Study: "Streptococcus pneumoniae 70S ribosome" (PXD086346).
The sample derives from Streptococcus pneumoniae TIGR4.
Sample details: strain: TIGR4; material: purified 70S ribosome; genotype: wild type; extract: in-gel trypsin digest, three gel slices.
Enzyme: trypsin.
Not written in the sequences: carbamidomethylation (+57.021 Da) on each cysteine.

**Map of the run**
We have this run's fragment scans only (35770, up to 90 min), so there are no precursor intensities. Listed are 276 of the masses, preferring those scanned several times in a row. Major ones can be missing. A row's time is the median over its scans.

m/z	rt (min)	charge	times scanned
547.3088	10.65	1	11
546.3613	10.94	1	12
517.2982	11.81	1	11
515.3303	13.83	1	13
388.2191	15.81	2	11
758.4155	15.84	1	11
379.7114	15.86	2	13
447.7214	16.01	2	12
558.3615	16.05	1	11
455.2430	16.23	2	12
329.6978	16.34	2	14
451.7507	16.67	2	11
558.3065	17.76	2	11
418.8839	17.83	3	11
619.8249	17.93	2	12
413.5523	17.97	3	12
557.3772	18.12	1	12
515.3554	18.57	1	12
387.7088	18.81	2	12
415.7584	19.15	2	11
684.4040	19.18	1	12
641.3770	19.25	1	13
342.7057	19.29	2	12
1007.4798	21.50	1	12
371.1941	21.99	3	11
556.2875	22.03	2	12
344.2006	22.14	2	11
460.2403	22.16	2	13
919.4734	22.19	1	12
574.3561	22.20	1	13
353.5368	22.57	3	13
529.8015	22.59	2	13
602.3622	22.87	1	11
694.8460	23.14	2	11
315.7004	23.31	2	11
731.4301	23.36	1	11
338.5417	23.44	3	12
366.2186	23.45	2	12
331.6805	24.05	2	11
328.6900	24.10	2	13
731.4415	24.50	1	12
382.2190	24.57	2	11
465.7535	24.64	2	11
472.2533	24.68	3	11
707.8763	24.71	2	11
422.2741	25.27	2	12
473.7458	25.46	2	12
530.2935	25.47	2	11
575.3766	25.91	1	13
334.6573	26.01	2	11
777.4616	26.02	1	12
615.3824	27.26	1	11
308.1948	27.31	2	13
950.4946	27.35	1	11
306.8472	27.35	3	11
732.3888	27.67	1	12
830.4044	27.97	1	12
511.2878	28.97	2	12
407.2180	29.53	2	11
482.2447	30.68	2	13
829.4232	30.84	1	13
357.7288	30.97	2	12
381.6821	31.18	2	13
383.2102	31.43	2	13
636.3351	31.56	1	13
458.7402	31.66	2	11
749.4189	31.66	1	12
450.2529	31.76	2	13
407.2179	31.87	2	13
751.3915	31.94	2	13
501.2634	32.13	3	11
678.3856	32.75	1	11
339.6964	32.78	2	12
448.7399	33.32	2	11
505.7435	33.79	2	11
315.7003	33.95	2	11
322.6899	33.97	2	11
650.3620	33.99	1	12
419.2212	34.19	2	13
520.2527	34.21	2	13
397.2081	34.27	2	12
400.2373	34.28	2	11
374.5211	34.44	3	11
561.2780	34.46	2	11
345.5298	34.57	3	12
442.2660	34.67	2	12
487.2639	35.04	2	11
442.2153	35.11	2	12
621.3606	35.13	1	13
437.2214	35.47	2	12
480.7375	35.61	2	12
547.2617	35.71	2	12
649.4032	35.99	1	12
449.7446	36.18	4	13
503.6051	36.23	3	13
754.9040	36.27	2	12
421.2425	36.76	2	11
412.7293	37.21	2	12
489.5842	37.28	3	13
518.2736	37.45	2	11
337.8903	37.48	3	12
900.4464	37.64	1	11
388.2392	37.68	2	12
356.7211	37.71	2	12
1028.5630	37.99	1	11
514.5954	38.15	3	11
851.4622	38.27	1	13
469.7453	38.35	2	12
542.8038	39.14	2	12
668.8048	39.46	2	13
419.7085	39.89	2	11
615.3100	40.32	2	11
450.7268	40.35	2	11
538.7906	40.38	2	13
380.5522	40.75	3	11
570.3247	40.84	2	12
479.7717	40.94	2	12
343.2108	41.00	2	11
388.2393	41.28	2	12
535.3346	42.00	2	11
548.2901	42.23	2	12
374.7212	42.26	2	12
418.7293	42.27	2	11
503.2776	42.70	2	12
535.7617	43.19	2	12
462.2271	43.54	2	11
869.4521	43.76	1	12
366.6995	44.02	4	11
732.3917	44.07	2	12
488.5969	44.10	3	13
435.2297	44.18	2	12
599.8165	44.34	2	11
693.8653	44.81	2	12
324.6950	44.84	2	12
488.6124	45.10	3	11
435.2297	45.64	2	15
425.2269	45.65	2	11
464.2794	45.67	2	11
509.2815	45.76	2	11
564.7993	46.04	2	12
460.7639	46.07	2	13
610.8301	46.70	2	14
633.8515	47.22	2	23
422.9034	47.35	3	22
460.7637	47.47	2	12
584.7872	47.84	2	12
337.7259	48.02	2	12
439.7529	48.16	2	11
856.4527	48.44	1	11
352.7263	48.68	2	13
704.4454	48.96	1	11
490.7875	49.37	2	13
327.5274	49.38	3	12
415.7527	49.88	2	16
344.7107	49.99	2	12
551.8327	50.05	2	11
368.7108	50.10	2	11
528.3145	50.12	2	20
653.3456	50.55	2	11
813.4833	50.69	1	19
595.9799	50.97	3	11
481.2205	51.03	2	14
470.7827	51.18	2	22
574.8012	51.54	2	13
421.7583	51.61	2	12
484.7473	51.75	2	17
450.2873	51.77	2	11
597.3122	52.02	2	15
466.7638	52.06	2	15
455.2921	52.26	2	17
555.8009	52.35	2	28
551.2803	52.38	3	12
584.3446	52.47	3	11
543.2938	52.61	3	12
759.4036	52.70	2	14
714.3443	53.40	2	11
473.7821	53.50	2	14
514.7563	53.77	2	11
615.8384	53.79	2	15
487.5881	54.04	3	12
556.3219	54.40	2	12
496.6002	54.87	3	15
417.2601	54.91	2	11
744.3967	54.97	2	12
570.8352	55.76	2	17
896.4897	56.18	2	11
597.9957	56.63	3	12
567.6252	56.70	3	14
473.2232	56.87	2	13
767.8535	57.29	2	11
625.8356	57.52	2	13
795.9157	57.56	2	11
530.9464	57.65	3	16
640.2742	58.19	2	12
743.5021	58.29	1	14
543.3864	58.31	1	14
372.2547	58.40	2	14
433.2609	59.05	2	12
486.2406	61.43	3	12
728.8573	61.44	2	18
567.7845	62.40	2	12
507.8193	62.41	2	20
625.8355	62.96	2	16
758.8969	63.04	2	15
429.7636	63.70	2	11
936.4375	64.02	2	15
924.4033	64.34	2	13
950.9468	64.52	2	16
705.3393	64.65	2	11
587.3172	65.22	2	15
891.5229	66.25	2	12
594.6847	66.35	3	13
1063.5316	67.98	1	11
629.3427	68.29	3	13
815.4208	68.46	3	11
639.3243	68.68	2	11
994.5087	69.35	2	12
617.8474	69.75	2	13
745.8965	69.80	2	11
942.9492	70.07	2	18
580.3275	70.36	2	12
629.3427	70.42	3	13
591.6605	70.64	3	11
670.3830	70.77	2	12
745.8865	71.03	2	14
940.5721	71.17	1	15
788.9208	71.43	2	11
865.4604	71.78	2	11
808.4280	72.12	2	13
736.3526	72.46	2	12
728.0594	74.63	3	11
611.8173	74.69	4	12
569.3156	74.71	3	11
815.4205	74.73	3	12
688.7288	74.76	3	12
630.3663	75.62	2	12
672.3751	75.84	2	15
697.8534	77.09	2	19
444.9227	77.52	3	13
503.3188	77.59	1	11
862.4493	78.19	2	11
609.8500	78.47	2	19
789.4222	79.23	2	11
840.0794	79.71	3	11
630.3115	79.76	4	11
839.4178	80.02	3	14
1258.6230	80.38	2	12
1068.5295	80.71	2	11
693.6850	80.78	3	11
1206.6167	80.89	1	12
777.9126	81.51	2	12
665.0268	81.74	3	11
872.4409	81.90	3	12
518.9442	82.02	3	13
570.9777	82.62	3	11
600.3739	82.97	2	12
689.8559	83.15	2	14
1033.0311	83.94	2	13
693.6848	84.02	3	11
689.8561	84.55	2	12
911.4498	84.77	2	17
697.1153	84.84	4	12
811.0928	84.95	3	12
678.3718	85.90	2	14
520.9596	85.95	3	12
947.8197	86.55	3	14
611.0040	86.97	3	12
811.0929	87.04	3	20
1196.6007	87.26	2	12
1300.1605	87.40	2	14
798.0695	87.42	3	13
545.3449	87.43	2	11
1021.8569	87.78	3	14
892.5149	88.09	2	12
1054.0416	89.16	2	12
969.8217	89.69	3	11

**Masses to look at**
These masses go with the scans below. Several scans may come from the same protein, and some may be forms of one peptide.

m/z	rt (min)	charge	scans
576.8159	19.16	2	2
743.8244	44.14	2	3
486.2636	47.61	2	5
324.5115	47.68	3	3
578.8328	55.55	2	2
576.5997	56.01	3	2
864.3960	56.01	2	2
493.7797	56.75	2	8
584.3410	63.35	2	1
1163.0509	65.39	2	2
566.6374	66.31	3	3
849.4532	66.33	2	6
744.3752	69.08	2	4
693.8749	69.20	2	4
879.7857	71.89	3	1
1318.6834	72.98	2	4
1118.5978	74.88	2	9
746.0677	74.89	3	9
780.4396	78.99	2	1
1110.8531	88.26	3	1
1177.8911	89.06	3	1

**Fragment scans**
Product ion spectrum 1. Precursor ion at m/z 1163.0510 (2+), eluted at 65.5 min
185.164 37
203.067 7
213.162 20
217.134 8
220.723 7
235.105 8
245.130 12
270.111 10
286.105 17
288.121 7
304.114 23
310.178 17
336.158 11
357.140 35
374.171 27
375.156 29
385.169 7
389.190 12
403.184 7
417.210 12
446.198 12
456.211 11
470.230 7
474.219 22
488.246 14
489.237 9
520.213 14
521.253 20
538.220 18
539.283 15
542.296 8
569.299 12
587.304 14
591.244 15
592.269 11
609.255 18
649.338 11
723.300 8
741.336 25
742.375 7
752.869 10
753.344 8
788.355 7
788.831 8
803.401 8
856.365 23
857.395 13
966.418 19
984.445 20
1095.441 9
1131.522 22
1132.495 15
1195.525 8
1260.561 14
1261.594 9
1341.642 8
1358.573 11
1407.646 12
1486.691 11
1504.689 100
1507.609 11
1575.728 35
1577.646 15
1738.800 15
Best candidate: IVSDTAYAPFEFKDSDQTYK
Chance of being right: 0.99
Not ruled out: none
Fragment assignments:
185.164 → a2
203.067 → int SD
213.162 → b2
217.134 → int PF-CO
235.105 → int AY
245.130 → int PF
304.114 → int SDT
310.178 → y2
374.171 → int PFE
403.184 → int VSDT
539.283 → y4
569.299 → b6-H2O
587.304 → b6
741.336 → y6
788.355 → y13(2+)
803.401 → b8-H2O
856.365 → y7
984.445 → y8
1131.522 → y9
1260.561 → y10
1341.642 → b12
1407.646 → y11
1486.691 → y12-H2O
1504.689 → y12
1575.728 → y13
1738.800 → y14

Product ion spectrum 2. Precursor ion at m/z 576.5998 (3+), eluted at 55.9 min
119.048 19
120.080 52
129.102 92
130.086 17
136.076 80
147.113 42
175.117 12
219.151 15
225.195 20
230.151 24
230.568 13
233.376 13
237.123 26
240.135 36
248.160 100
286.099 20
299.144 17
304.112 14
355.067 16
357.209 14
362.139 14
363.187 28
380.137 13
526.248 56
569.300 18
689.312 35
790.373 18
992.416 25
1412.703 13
Best candidate: EKVFTMSDTYYDTK
Chance of being right: 0.99
Not ruled out: none
Fragment assignments:
120.080 → imm F
129.102 → y1-H2O
130.086 → y1-NH3
136.076 → imm Y
147.113 → y1
230.151 → a2
240.135 → b2-H2O
248.160 → y2
304.112 → int SDT
357.209 → b3
363.187 → y3
526.248 → y4
689.312 → y5
992.416 → y8

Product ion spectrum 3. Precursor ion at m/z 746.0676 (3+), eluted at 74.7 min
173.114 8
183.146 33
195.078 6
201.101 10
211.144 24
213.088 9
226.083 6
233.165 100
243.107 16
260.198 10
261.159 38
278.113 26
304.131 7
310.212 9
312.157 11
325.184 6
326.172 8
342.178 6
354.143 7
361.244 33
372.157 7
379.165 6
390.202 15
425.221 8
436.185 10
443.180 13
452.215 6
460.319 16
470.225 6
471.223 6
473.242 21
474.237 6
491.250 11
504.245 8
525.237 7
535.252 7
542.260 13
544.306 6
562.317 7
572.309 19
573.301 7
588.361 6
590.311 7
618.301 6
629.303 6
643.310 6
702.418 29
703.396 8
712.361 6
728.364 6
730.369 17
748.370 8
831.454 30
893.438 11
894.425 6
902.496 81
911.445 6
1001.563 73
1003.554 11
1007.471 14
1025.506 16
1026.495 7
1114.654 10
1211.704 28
Best candidate: FIETVGTYNPLVAENQVTLK
Chance of being right: 0.99
Not ruled out: none
Fragment assignments:
211.144 → int PL
233.165 → a2
243.107 → int NQ
260.198 → y2
261.159 → b2
278.113 → int YN
310.212 → int PLV
342.178 → int NQV
361.244 → y3
390.202 → b3
436.185 → int GTYN
460.319 → y4
471.223 → int ENQV
473.242 → b4-H2O
491.250 → b4
572.309 → b5-H2O
588.361 → y5
590.311 → b5
702.418 → y6
730.369 → b7-H2O
831.454 → y7
893.438 → b8-H2O
902.496 → y8
911.445 → b8
1001.563 → y9
1007.471 → b9-H2O
1025.506 → b9
1114.654 → y10
1211.704 → y11

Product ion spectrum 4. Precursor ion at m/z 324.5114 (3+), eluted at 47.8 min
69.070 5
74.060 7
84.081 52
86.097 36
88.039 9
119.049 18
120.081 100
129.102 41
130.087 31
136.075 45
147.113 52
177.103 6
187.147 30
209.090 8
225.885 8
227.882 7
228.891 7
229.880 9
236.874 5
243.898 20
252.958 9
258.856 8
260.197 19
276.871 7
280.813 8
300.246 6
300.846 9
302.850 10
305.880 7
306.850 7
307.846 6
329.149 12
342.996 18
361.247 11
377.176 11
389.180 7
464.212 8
Best candidate: DKYGFTIK
Chance of being right: 0.95
Not ruled out: none
Fragment assignments:
74.060 → y1(2+)
84.081 → imm K-NH3
86.097 → imm L/I
88.039 → a1
120.081 → imm F
129.102 → y1-H2O
130.087 → y1-NH3
136.075 → imm Y
147.113 → y1
260.197 → y2
361.247 → y3
389.180 → b3-H2O
464.212 → b4

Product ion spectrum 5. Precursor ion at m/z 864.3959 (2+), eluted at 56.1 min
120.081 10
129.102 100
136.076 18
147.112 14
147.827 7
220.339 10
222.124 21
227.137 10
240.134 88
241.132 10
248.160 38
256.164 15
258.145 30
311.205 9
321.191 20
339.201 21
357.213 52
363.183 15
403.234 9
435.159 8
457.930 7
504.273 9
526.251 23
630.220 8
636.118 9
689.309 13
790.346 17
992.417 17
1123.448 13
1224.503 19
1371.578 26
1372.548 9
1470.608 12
Same neutral mass as scan 2, in a different charge state and at about the same time. Shared peaks include that scan's b3, y1, y2, y3, y4, y5 and y8.
Best candidate: EKVFTMSDTYYDTK
Chance of being right: 0.99
Not ruled out: none
Fragment assignments:
120.081 → imm F
129.102 → y1-H2O
136.076 → imm Y
147.112 → y1
240.134 → b2-H2O
248.160 → y2
258.145 → b2
339.201 → b3-H2O
357.213 → b3
363.183 → y3
504.273 → b4
526.251 → y4
689.309 → y5
790.346 → y6
992.417 → y8
1123.448 → y9
1224.503 → y10
1371.578 → y11

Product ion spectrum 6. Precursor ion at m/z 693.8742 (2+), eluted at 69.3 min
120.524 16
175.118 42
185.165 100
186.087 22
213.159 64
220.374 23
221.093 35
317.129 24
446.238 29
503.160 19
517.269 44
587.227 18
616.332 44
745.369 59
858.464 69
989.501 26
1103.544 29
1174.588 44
Best candidate: LVANMLEVAGVDR
Chance of being right: 0.99
Not ruled out: none
Fragment assignments:
175.118 → y1
185.165 → a2
186.087 → int AN
213.159 → b2
317.129 → int ANM
446.238 → y4
517.269 → y5
616.332 → y6
858.464 → y8
989.501 → y9
1103.544 → y10
1174.588 → y11

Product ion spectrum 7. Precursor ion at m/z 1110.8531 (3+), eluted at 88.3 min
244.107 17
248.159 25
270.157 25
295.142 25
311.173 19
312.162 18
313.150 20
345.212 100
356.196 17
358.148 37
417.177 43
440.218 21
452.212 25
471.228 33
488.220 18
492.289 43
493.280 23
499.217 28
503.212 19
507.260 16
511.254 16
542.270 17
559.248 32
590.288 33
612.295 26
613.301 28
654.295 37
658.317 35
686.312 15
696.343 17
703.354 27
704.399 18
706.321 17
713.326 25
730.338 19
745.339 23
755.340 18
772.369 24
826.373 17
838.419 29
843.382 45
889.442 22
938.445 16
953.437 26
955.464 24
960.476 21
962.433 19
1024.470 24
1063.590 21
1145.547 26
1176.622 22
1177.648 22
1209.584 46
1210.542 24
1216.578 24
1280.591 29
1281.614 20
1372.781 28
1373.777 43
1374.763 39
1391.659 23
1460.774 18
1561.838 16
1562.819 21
Best candidate: GWNIQMSYPGFDAAVNAVQAGQADAIM[+15.9949]AGMTK selected as M+1
Chance of being right: 0.50
Not ruled out: GWNIQMSYPGFDAAVNAVQAGQADAIMAGM[+15.9949]TK selected as M+1 (0.35)
Fragment assignments (first sequence):
244.107 → b2
248.159 → y2
358.148 → b3
417.177 → int PGFD
471.228 → b4
507.260 → y5
542.270 → int WNIQ
559.248 → int PGFDAA
654.295 → y6
730.338 → b6
838.419 → y8
889.442 → y9-CH4SO
953.437 → y9
960.476 → y10-CH4SO
962.433 → b8-H2O
1024.470 → y10
1209.584 → y12
1280.591 → y13

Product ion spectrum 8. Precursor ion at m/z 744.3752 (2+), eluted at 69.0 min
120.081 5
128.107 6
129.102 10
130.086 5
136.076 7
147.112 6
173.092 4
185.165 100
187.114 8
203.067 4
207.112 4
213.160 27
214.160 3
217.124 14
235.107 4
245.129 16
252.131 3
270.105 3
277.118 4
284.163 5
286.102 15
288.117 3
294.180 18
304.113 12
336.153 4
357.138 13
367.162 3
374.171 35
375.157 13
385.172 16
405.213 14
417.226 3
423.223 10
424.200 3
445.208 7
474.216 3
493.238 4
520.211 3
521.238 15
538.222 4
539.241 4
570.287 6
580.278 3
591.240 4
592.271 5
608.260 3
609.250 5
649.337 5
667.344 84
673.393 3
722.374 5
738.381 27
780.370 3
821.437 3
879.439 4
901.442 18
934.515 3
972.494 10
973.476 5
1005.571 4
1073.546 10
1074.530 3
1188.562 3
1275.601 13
Compared with scan 1, the neutral mass is about 837.35 Da lighter. Shared peaks include scan 1's b2. Shifted by that mass: scan 1's y11 to 570.287 (y4 here), y12 to 667.344 (y5 here), y13 to 738.381 (y6 here), y14 to 901.442 (y7 here).
Best candidate: IVSDTAYAPFEFK
Chance of being right: 0.99
Not ruled out: none
Fragment assignments:
120.081 → imm F
129.102 → y1-H2O
130.086 → y1-NH3
136.076 → imm Y
147.112 → y1
173.092 → int TA
185.165 → a2
203.067 → int SD
207.112 → int AY-CO
213.160 → b2
235.107 → int AY
245.129 → int PF
277.118 → int FE
286.102 → int SDT-H2O
288.117 → int DTA
294.180 → y2
304.113 → int SDT
336.153 → int TAY
374.171 → int PFE
405.213 → y3-H2O
423.223 → y3
445.208 → int APFE
521.238 → int PFEF
570.287 → y4
649.337 → y5-H2O
667.344 → y5
738.381 → y6
901.442 → y7
972.494 → y8
1073.546 → y9
1188.562 → y10
1275.601 → y11

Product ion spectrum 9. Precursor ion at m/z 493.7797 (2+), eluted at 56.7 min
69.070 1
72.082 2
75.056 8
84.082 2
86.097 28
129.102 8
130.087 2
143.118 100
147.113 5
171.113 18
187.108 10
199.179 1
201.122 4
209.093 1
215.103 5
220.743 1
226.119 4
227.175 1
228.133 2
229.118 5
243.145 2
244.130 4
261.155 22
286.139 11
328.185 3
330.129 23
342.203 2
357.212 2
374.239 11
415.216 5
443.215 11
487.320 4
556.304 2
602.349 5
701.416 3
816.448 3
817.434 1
Best candidate: GIDVDIINK
Chance of being right: 0.99
Not ruled out: none
Fragment assignments:
72.082 → imm V
84.082 → imm K-NH3
86.097 → imm L/I
129.102 → y1-H2O
130.087 → y1-NH3
143.118 → a2
147.113 → y1
171.113 → b2
187.108 → int DV-CO
199.179 → int II-CO
201.122 → int ID-CO
215.103 → int DV
227.175 → int II
228.133 → int IN
229.118 → int ID
243.145 → y2-H2O
244.130 → y2-NH3
261.155 → y2
286.139 → b3
328.185 → int IDV
330.129 → int DVD
342.203 → int DII
357.212 → y3-NH3
374.239 → y3
443.215 → int IDVD
487.320 → y4
602.349 → y5
701.416 → y6
816.448 → y7

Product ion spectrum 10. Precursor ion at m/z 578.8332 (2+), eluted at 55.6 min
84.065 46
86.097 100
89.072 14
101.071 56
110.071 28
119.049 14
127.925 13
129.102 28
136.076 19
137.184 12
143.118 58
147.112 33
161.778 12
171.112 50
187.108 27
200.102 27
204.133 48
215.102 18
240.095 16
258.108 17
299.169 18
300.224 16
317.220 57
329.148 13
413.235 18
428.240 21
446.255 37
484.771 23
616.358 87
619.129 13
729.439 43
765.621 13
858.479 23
Best candidate: VAQEIGIELGK
Chance of being right: 0.99
Not ruled out: none
Fragment assignments:
86.097 → imm L/I
101.071 → imm Q
129.102 → y1-H2O
143.118 → a2
147.112 → y1
171.112 → b2
187.108 → y2-NH3
200.102 → int AQ
204.133 → y2
240.095 → int QE-H2O
258.108 → int QE
299.169 → b3
317.220 → y3
413.235 → int EIGI
428.240 → y4-H2O
446.255 → y4
484.771 → y9-H2O(2+)
616.358 → y6
729.439 → y7
858.479 → y8

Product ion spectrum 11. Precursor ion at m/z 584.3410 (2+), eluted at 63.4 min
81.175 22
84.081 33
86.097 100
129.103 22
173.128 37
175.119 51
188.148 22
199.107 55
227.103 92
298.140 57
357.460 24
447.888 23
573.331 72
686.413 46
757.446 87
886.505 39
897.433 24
Best candidate: IAPEALAVIDR
Chance of being right: 0.99
Not ruled out: none
Fragment assignments:
86.097 → imm L/I
175.119 → y1
199.107 → int PE-CO
227.103 → int PE
298.140 → int APE
573.331 → y5
686.413 → y6
757.446 → y7
886.505 → y8

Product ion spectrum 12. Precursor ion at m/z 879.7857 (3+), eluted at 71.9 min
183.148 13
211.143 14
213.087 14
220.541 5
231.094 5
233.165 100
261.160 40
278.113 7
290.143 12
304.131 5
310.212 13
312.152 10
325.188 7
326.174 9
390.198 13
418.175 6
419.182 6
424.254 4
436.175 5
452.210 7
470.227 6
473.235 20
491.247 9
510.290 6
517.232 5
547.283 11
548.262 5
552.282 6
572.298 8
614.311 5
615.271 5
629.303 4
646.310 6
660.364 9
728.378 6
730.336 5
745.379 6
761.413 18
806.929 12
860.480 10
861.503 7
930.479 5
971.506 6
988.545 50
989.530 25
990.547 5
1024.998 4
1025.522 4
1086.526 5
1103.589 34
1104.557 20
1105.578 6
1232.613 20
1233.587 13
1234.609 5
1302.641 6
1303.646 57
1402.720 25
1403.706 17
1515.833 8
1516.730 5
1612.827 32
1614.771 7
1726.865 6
Compared with scan 3, this peptide measures about 401.15 Da heavier. Recurring here: scan 3's b2, b3 and b4. Moved by the same mass: that scan's y6 to 1103.589 (y9 here), y7 to 1232.613 (y10 here), y8 to 1303.646 (y11 here), y9 to 1402.720 (y12 here), y11 to 1612.827 (y14 here).
Best candidate: FIETVGTYNPLVAEN[+0.9840]QVTLKEDR
Chance of being right: 0.90
Not ruled out: FIETVGTYNPLVAENQ[+0.9840]VTLKEDR (0.10)
Fragment assignments (first sequence):
183.148 → int PL-CO
211.143 → int PL
233.165 → a2
261.160 → b2
278.113 → int YN
290.143 → y2
310.212 → int PLV
325.188 → int NPL
390.198 → b3
419.182 → y3
424.254 → int NPLV
473.235 → b4-H2O
491.247 → b4
510.290 → int PLVAE
547.283 → y4
552.282 → y9(2+)
572.298 → b5-H2O
660.364 → y5
761.413 → y6
806.929 → y14(2+)
860.480 → y7
971.506 → y8-NH3
988.545 → y8
1086.526 → y9-NH3
1103.589 → y9
1104.557 → b10-H2O
1232.613 → y10
1303.646 → y11
1402.720 → y12
1612.827 → y14
1726.865 → y15

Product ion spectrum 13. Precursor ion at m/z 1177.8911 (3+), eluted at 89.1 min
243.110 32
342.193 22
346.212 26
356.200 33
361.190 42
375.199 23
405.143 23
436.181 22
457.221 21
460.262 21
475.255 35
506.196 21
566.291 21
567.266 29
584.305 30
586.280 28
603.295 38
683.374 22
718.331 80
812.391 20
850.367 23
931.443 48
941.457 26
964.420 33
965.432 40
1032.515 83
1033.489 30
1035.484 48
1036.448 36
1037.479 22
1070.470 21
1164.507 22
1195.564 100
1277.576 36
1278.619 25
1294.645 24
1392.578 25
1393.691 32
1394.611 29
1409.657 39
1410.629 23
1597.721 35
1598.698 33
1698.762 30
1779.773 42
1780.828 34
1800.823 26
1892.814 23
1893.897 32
Best candidate: no peptide assigned
Part of the spectrum fits: EVINQVEEETGYNLLTTGMDVYTNVDQEAQK, 3+, precursor 1177.55. Ions: b5 584.305, b6 683.374, y8 931.443, b8 941.457, y10 1195.564, y12 1409.657, y14 1597.721, y15 1698.762

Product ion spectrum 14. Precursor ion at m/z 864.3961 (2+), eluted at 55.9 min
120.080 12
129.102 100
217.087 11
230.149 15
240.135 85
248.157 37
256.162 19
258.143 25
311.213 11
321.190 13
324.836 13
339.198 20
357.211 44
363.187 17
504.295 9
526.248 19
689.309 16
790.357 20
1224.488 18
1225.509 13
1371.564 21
The same neutral mass as scan 2, in a different charge state and at about the same time. Shared peaks include that scan's b3, y2, y3, y4 and y5.
Best candidate: EKVFTMSDTYYDTK
Chance of being right: 0.99
Not ruled out: none
Fragment assignments:
120.080 → imm F
129.102 → y1-H2O
230.149 → a2
240.135 → b2-H2O
248.157 → y2
258.143 → b2
339.198 → b3-H2O
357.211 → b3
363.187 → y3
526.248 → y4
689.309 → y5
790.357 → y6
1224.488 → y10
1371.564 → y11

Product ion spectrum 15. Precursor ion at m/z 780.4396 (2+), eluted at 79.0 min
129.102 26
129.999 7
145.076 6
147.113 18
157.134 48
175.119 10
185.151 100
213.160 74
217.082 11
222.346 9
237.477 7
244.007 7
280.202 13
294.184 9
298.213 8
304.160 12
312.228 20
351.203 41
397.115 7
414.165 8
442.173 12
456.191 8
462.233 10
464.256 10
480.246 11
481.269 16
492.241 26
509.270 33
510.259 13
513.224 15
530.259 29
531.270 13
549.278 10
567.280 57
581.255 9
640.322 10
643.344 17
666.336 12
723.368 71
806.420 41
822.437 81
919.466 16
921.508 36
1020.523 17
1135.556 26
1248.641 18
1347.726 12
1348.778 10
Best candidate: LVVLDTIYLPEER
Chance of being right: 0.99
Not ruled out: none
Fragment assignments:
175.119 → y1
213.160 → b2
304.160 → y2
312.228 → b3
513.224 → y4-NH3
530.259 → y4
643.344 → y5
806.420 → y6
1020.523 → y8
1135.556 → y9
1248.641 → y10
1347.726 → y11

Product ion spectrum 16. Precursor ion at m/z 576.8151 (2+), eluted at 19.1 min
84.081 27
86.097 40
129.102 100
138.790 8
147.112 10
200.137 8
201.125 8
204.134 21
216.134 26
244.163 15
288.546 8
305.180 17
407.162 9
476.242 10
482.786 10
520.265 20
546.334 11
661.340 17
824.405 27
Best candidate: ISKYDQLTGK
Chance of being right: 0.99
Not ruled out: none
Fragment assignments:
84.081 → imm K-NH3
86.097 → imm L/I
129.102 → y1-H2O
147.112 → y1
201.125 → b2
204.134 → y2
216.134 → int SK
305.180 → y3
520.265 → y9(2+)
546.334 → y5
661.340 → y6
824.405 → y7

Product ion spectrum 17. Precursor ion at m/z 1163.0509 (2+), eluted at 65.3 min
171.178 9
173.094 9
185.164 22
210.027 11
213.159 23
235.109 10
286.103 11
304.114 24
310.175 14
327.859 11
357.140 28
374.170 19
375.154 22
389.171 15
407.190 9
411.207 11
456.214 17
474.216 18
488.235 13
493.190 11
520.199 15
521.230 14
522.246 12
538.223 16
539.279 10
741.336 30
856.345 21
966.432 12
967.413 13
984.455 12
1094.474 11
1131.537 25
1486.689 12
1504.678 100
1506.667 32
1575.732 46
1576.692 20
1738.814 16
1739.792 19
Same precursor as scan 1 and at about the same time. Recurring here: that scan's y2, y4, y6, y8, y9, y12, y13 and y14.
Best candidate: IVSDTAYAPFEFKDSDQTYK
Chance of being right: 0.90
Not ruled out: none
Fragment assignments:
185.164 → a2
213.159 → b2
235.109 → int AY
286.103 → int SDT-H2O
304.114 → int SDT
310.175 → y2
374.170 → int PFE
407.190 → int TAYA
522.246 → y4-NH3
539.279 → y4
741.336 → y6
966.432 → y8-H2O
967.413 → y8-NH3
984.455 → y8
1131.537 → y9
1486.689 → y12-H2O
1504.678 → y12
1575.732 → y13
1738.814 → y14

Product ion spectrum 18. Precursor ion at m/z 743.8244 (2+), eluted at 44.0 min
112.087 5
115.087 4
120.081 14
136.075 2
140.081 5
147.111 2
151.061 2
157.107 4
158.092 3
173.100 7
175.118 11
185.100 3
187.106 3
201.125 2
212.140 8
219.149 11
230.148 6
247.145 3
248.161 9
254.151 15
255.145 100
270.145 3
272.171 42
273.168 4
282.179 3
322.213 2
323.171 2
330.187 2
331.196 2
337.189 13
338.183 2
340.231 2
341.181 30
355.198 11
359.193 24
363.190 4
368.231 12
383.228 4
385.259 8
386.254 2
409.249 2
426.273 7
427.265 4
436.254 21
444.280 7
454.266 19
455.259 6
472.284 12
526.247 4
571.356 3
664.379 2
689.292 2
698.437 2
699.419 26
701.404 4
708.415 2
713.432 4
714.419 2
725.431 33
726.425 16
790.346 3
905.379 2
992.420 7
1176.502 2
Against scan 5, the neutral mass is about 241.14 Da lighter. The peaks in common include scan 5's y1, y2, y3, y4 and y8.
Best candidate: VFTM[+15.9949]SDTYYDTK
Chance of being right: 0.90
Not ruled out: none
Fragment assignments:
120.081 → imm F
136.075 → imm Y
147.111 → y1
219.149 → a2
230.148 → y2-H2O
247.145 → b2
248.161 → y2
330.187 → b3-H2O
363.190 → y3
526.247 → y4
905.379 → y7
992.420 → y8
1176.502 → y10-CH4SO

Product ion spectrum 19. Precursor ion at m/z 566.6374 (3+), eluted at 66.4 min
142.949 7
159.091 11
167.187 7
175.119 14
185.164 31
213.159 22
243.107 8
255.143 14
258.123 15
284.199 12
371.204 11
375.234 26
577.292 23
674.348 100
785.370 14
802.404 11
Best candidate: VLAWLANGAQPSDTVR
Chance of being right: 0.90
Not ruled out: none
Fragment assignments:
159.091 → imm W
175.119 → y1
185.164 → a2
213.159 → b2
243.107 → int ANG
258.123 → int AW
284.199 → b3
375.234 → y3
577.292 → y5
674.348 → y6
785.370 → y7-NH3
802.404 → y7

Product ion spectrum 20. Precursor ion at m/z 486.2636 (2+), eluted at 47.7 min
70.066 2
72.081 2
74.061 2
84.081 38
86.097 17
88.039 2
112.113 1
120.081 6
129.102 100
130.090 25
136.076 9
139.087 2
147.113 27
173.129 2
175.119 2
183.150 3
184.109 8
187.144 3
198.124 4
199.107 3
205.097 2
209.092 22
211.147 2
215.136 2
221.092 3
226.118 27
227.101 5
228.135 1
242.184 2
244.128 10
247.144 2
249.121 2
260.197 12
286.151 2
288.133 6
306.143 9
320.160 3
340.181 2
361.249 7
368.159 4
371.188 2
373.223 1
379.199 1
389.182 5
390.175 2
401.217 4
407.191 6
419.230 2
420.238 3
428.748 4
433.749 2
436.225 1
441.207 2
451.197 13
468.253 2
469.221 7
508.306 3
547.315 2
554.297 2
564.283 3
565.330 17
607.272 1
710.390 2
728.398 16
The same neutral mass as scan 4, at another charge and at about the same time. The peaks in common include that scan's y1, y2 and y3.
Best candidate: DKYGFTIK
Chance of being right: 0.99
Not ruled out: none
Fragment assignments:
74.061 → imm T
84.081 → imm K-NH3
86.097 → imm L/I
88.039 → a1
120.081 → imm F
129.102 → y1-H2O
136.076 → imm Y
147.113 → y1
226.118 → b2-H2O
227.101 → b2-NH3
242.184 → y2-H2O
244.128 → b2
260.197 → y2
306.143 → b5(2+)
361.249 → y3
368.159 → int YGF
379.199 → a3
389.182 → b3-H2O
407.191 → b3
419.230 → int GFTI
420.238 → y7-NH3(2+)
428.748 → y7(2+)
508.306 → y4
547.315 → y5-H2O
565.330 → y5
710.390 → y6-H2O
728.398 → y6

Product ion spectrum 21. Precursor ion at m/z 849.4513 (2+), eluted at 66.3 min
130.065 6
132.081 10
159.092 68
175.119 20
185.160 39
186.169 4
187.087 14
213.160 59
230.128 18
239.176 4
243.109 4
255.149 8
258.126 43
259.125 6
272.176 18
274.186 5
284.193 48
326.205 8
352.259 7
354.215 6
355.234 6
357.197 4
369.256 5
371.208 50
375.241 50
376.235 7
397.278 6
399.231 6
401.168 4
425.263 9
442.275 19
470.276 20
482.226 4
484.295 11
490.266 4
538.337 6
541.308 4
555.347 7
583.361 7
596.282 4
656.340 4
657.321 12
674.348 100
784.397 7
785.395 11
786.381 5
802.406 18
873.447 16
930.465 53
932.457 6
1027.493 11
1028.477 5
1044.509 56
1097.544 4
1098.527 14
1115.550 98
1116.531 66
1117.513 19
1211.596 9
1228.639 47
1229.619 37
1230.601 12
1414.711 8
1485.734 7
The same neutral mass as scan 19, at another charge and at about the same time. The peaks in common include scan 19's b2, b3, y1, y3, y6 and y7.
Best candidate: VLAWLANGAQPSDTVR
Chance of being right: 0.99
Not ruled out: none
Fragment assignments:
159.092 → imm W
175.119 → y1
213.160 → b2
230.128 → int AW-CO
243.109 → int ANG
258.126 → int AW
274.186 → y2
284.193 → b3
371.208 → int LAW
375.241 → y3
401.168 → int PSDT
470.276 → b4
484.295 → int LAWL
490.266 → y4
583.361 → b5
656.340 → y6-H2O
657.321 → y6-NH3
674.348 → y6
784.397 → y7-H2O
802.406 → y7
873.447 → y8
930.465 → y9
1027.493 → y10-NH3
1044.509 → y10
1097.544 → y11-H2O
1098.527 → y11-NH3
1115.550 → y11
1211.596 → y12-NH3
1228.639 → y12
1414.711 → y13
1485.734 → y14

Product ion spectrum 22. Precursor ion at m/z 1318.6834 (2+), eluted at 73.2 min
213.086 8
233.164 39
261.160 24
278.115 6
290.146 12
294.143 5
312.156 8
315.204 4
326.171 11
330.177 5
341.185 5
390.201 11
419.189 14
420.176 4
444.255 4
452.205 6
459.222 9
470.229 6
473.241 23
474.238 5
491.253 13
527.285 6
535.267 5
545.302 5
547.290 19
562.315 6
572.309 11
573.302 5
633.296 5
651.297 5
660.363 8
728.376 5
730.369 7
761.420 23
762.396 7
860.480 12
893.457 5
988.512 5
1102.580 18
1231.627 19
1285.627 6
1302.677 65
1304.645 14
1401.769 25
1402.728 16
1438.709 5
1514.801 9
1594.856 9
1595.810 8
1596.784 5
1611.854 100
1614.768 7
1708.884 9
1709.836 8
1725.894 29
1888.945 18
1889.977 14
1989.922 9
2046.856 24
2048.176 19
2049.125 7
Compared with scan 12, this peptide measures about 0.98 Da lighter. Shared peaks include scan 12's b3, b4, y2, y3, y4, y5, y6 and y7. Moved by the same mass: scan 12's y10 to 1231.627, y11 to 1302.677, y14 to 1611.854, y15 to 1725.894.
Best candidate: FIETVGTYNPLVAENQVTLKEDR
Chance of being right: 0.99
Not ruled out: none
Fragment assignments:
233.164 → a2
261.160 → b2
278.115 → int YN
290.146 → y2
390.201 → b3
419.189 → y3
473.241 → b4-H2O
491.253 → b4
547.290 → y4
572.309 → b5-H2O
660.363 → y5
730.369 → b7-H2O
761.420 → y6
860.480 → y7
893.457 → b8-H2O
1102.580 → y9
1231.627 → y10
1285.627 → y11-NH3
1302.677 → y11
1514.801 → y13
1594.856 → y14-NH3
1611.854 → y14
1708.884 → y15-NH3
1725.894 → y15
1888.945 → y16

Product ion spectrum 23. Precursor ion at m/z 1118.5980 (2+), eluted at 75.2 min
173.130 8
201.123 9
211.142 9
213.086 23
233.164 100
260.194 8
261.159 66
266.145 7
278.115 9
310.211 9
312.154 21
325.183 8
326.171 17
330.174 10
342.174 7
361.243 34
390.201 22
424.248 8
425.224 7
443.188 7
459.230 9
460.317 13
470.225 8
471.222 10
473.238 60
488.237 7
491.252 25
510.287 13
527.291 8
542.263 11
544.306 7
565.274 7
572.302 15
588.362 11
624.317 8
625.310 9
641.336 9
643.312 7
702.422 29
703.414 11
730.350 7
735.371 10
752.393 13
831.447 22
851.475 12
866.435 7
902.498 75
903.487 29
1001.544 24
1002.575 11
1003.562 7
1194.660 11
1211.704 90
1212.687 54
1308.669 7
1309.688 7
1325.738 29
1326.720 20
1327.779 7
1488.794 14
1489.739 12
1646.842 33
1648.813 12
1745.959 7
The same neutral mass as scan 3, at another charge. Shared peaks include scan 3's y3, y4, y5, y6, y7, y8, y9 and y11.
Best candidate: FIETVGTYNPLVAENQVTLK
Chance of being right: 0.99
Not ruled out: none
Fragment assignments:
201.123 → int TV
211.142 → int PL
233.164 → a2
260.194 → y2
261.159 → b2
278.115 → int YN
310.211 → int PLV
325.183 → int NPL
342.174 → int NQV
361.243 → y3
390.201 → b3
443.188 → int AENQ
460.317 → y4
473.238 → b4-H2O
491.252 → b4
510.287 → int PLVAE
572.302 → b5-H2O
588.362 → y5
702.422 → y6
831.447 → y7
902.498 → y8
1001.544 → y9
1194.660 → y11-NH3
1211.704 → y11
1325.738 → y12
1488.794 → y13
1646.842 → y15
1648.813 → b15
1745.959 → y16

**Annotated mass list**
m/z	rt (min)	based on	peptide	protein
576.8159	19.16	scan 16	ISKYDQLTGK	Amino acid ABC transporter, amino acid-binding protein/permease protein (A0A0H2UQ91)
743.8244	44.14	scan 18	VFTM[+15.9949]SDTYYDTK	Amino acid ABC transporter, amino acid-binding protein/permease protein (A0A0H2UQ91)
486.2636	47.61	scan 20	DKYGFTIK	Amino acid ABC transporter, amino acid-binding protein/permease protein (A0A0H2UQ91)
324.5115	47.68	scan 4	DKYGFTIK	Amino acid ABC transporter, amino acid-binding protein/permease protein (A0A0H2UQ91)
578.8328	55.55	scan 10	VAQEIGIELGK	prs1
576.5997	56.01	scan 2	EKVFTMSDTYYDTK	Amino acid ABC transporter, amino acid-binding protein/permease protein (A0A0H2UQ91)
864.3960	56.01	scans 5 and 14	EKVFTMSDTYYDTK	Amino acid ABC transporter, amino acid-binding protein/permease protein (A0A0H2UQ91)
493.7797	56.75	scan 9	GIDVDIINK	Amino acid ABC transporter, amino acid-binding protein/permease protein (A0A0H2UQ91)
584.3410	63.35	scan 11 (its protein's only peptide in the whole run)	IAPEALAVIDR	folC (rests on one peptide)
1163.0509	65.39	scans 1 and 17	IVSDTAYAPFEFKDSDQTYK	Amino acid ABC transporter, amino acid-binding protein/permease protein (A0A0H2UQ91)
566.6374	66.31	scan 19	VLAWLANGAQPSDTVR	rpsP
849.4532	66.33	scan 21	VLAWLANGAQPSDTVR	rpsP
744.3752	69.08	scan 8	IVSDTAYAPFEFK	Amino acid ABC transporter, amino acid-binding protein/permease protein (A0A0H2UQ91)
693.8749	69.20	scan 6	LVANMLEVAGVDR	prs1
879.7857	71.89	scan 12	FIETVGTYNPLVAEN[+0.9840]QVTLKEDR (site uncertain)	rpsP
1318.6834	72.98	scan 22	FIETVGTYNPLVAENQVTLKEDR	rpsP
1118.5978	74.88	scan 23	FIETVGTYNPLVAENQVTLK	rpsP
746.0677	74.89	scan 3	FIETVGTYNPLVAENQVTLK	rpsP
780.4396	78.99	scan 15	LVVLDTIYLPEER	prs1
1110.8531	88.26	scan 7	GWNIQMSYPGFDAAVNAVQAGQADAIM[+15.9949]AGMTK selected as M+1 (site uncertain)	Amino acid ABC transporter, amino acid-binding protein/permease protein (A0A0H2UQ91)
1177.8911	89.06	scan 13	unknown	-

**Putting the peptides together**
- Scans 1, 2, 4, 5, 7, 8, 9, 14, 16, 17, 18 and 20: 8 peptides of Amino acid ABC transporter, amino acid-binding protein/permease protein (SP_1241, A0A0H2UQ91). These scans cover residues 28-56, 62-93, 98-111, 122-131 and 150-157 of its 721 residues.
- Scans 3, 12, 19, 21, 22 and 23: 3 peptides of Small ribosomal subunit protein bS16 (rpsP, P66444). These scans cover residues 33-71 of its 90 residues.
- Scans 6, 10 and 15: 3 peptides of Ribose-phosphate pyrophosphokinase 1 (prs1, P65239). These scans cover residues 21-31, 113-125 and 273-285 of its 322 residues.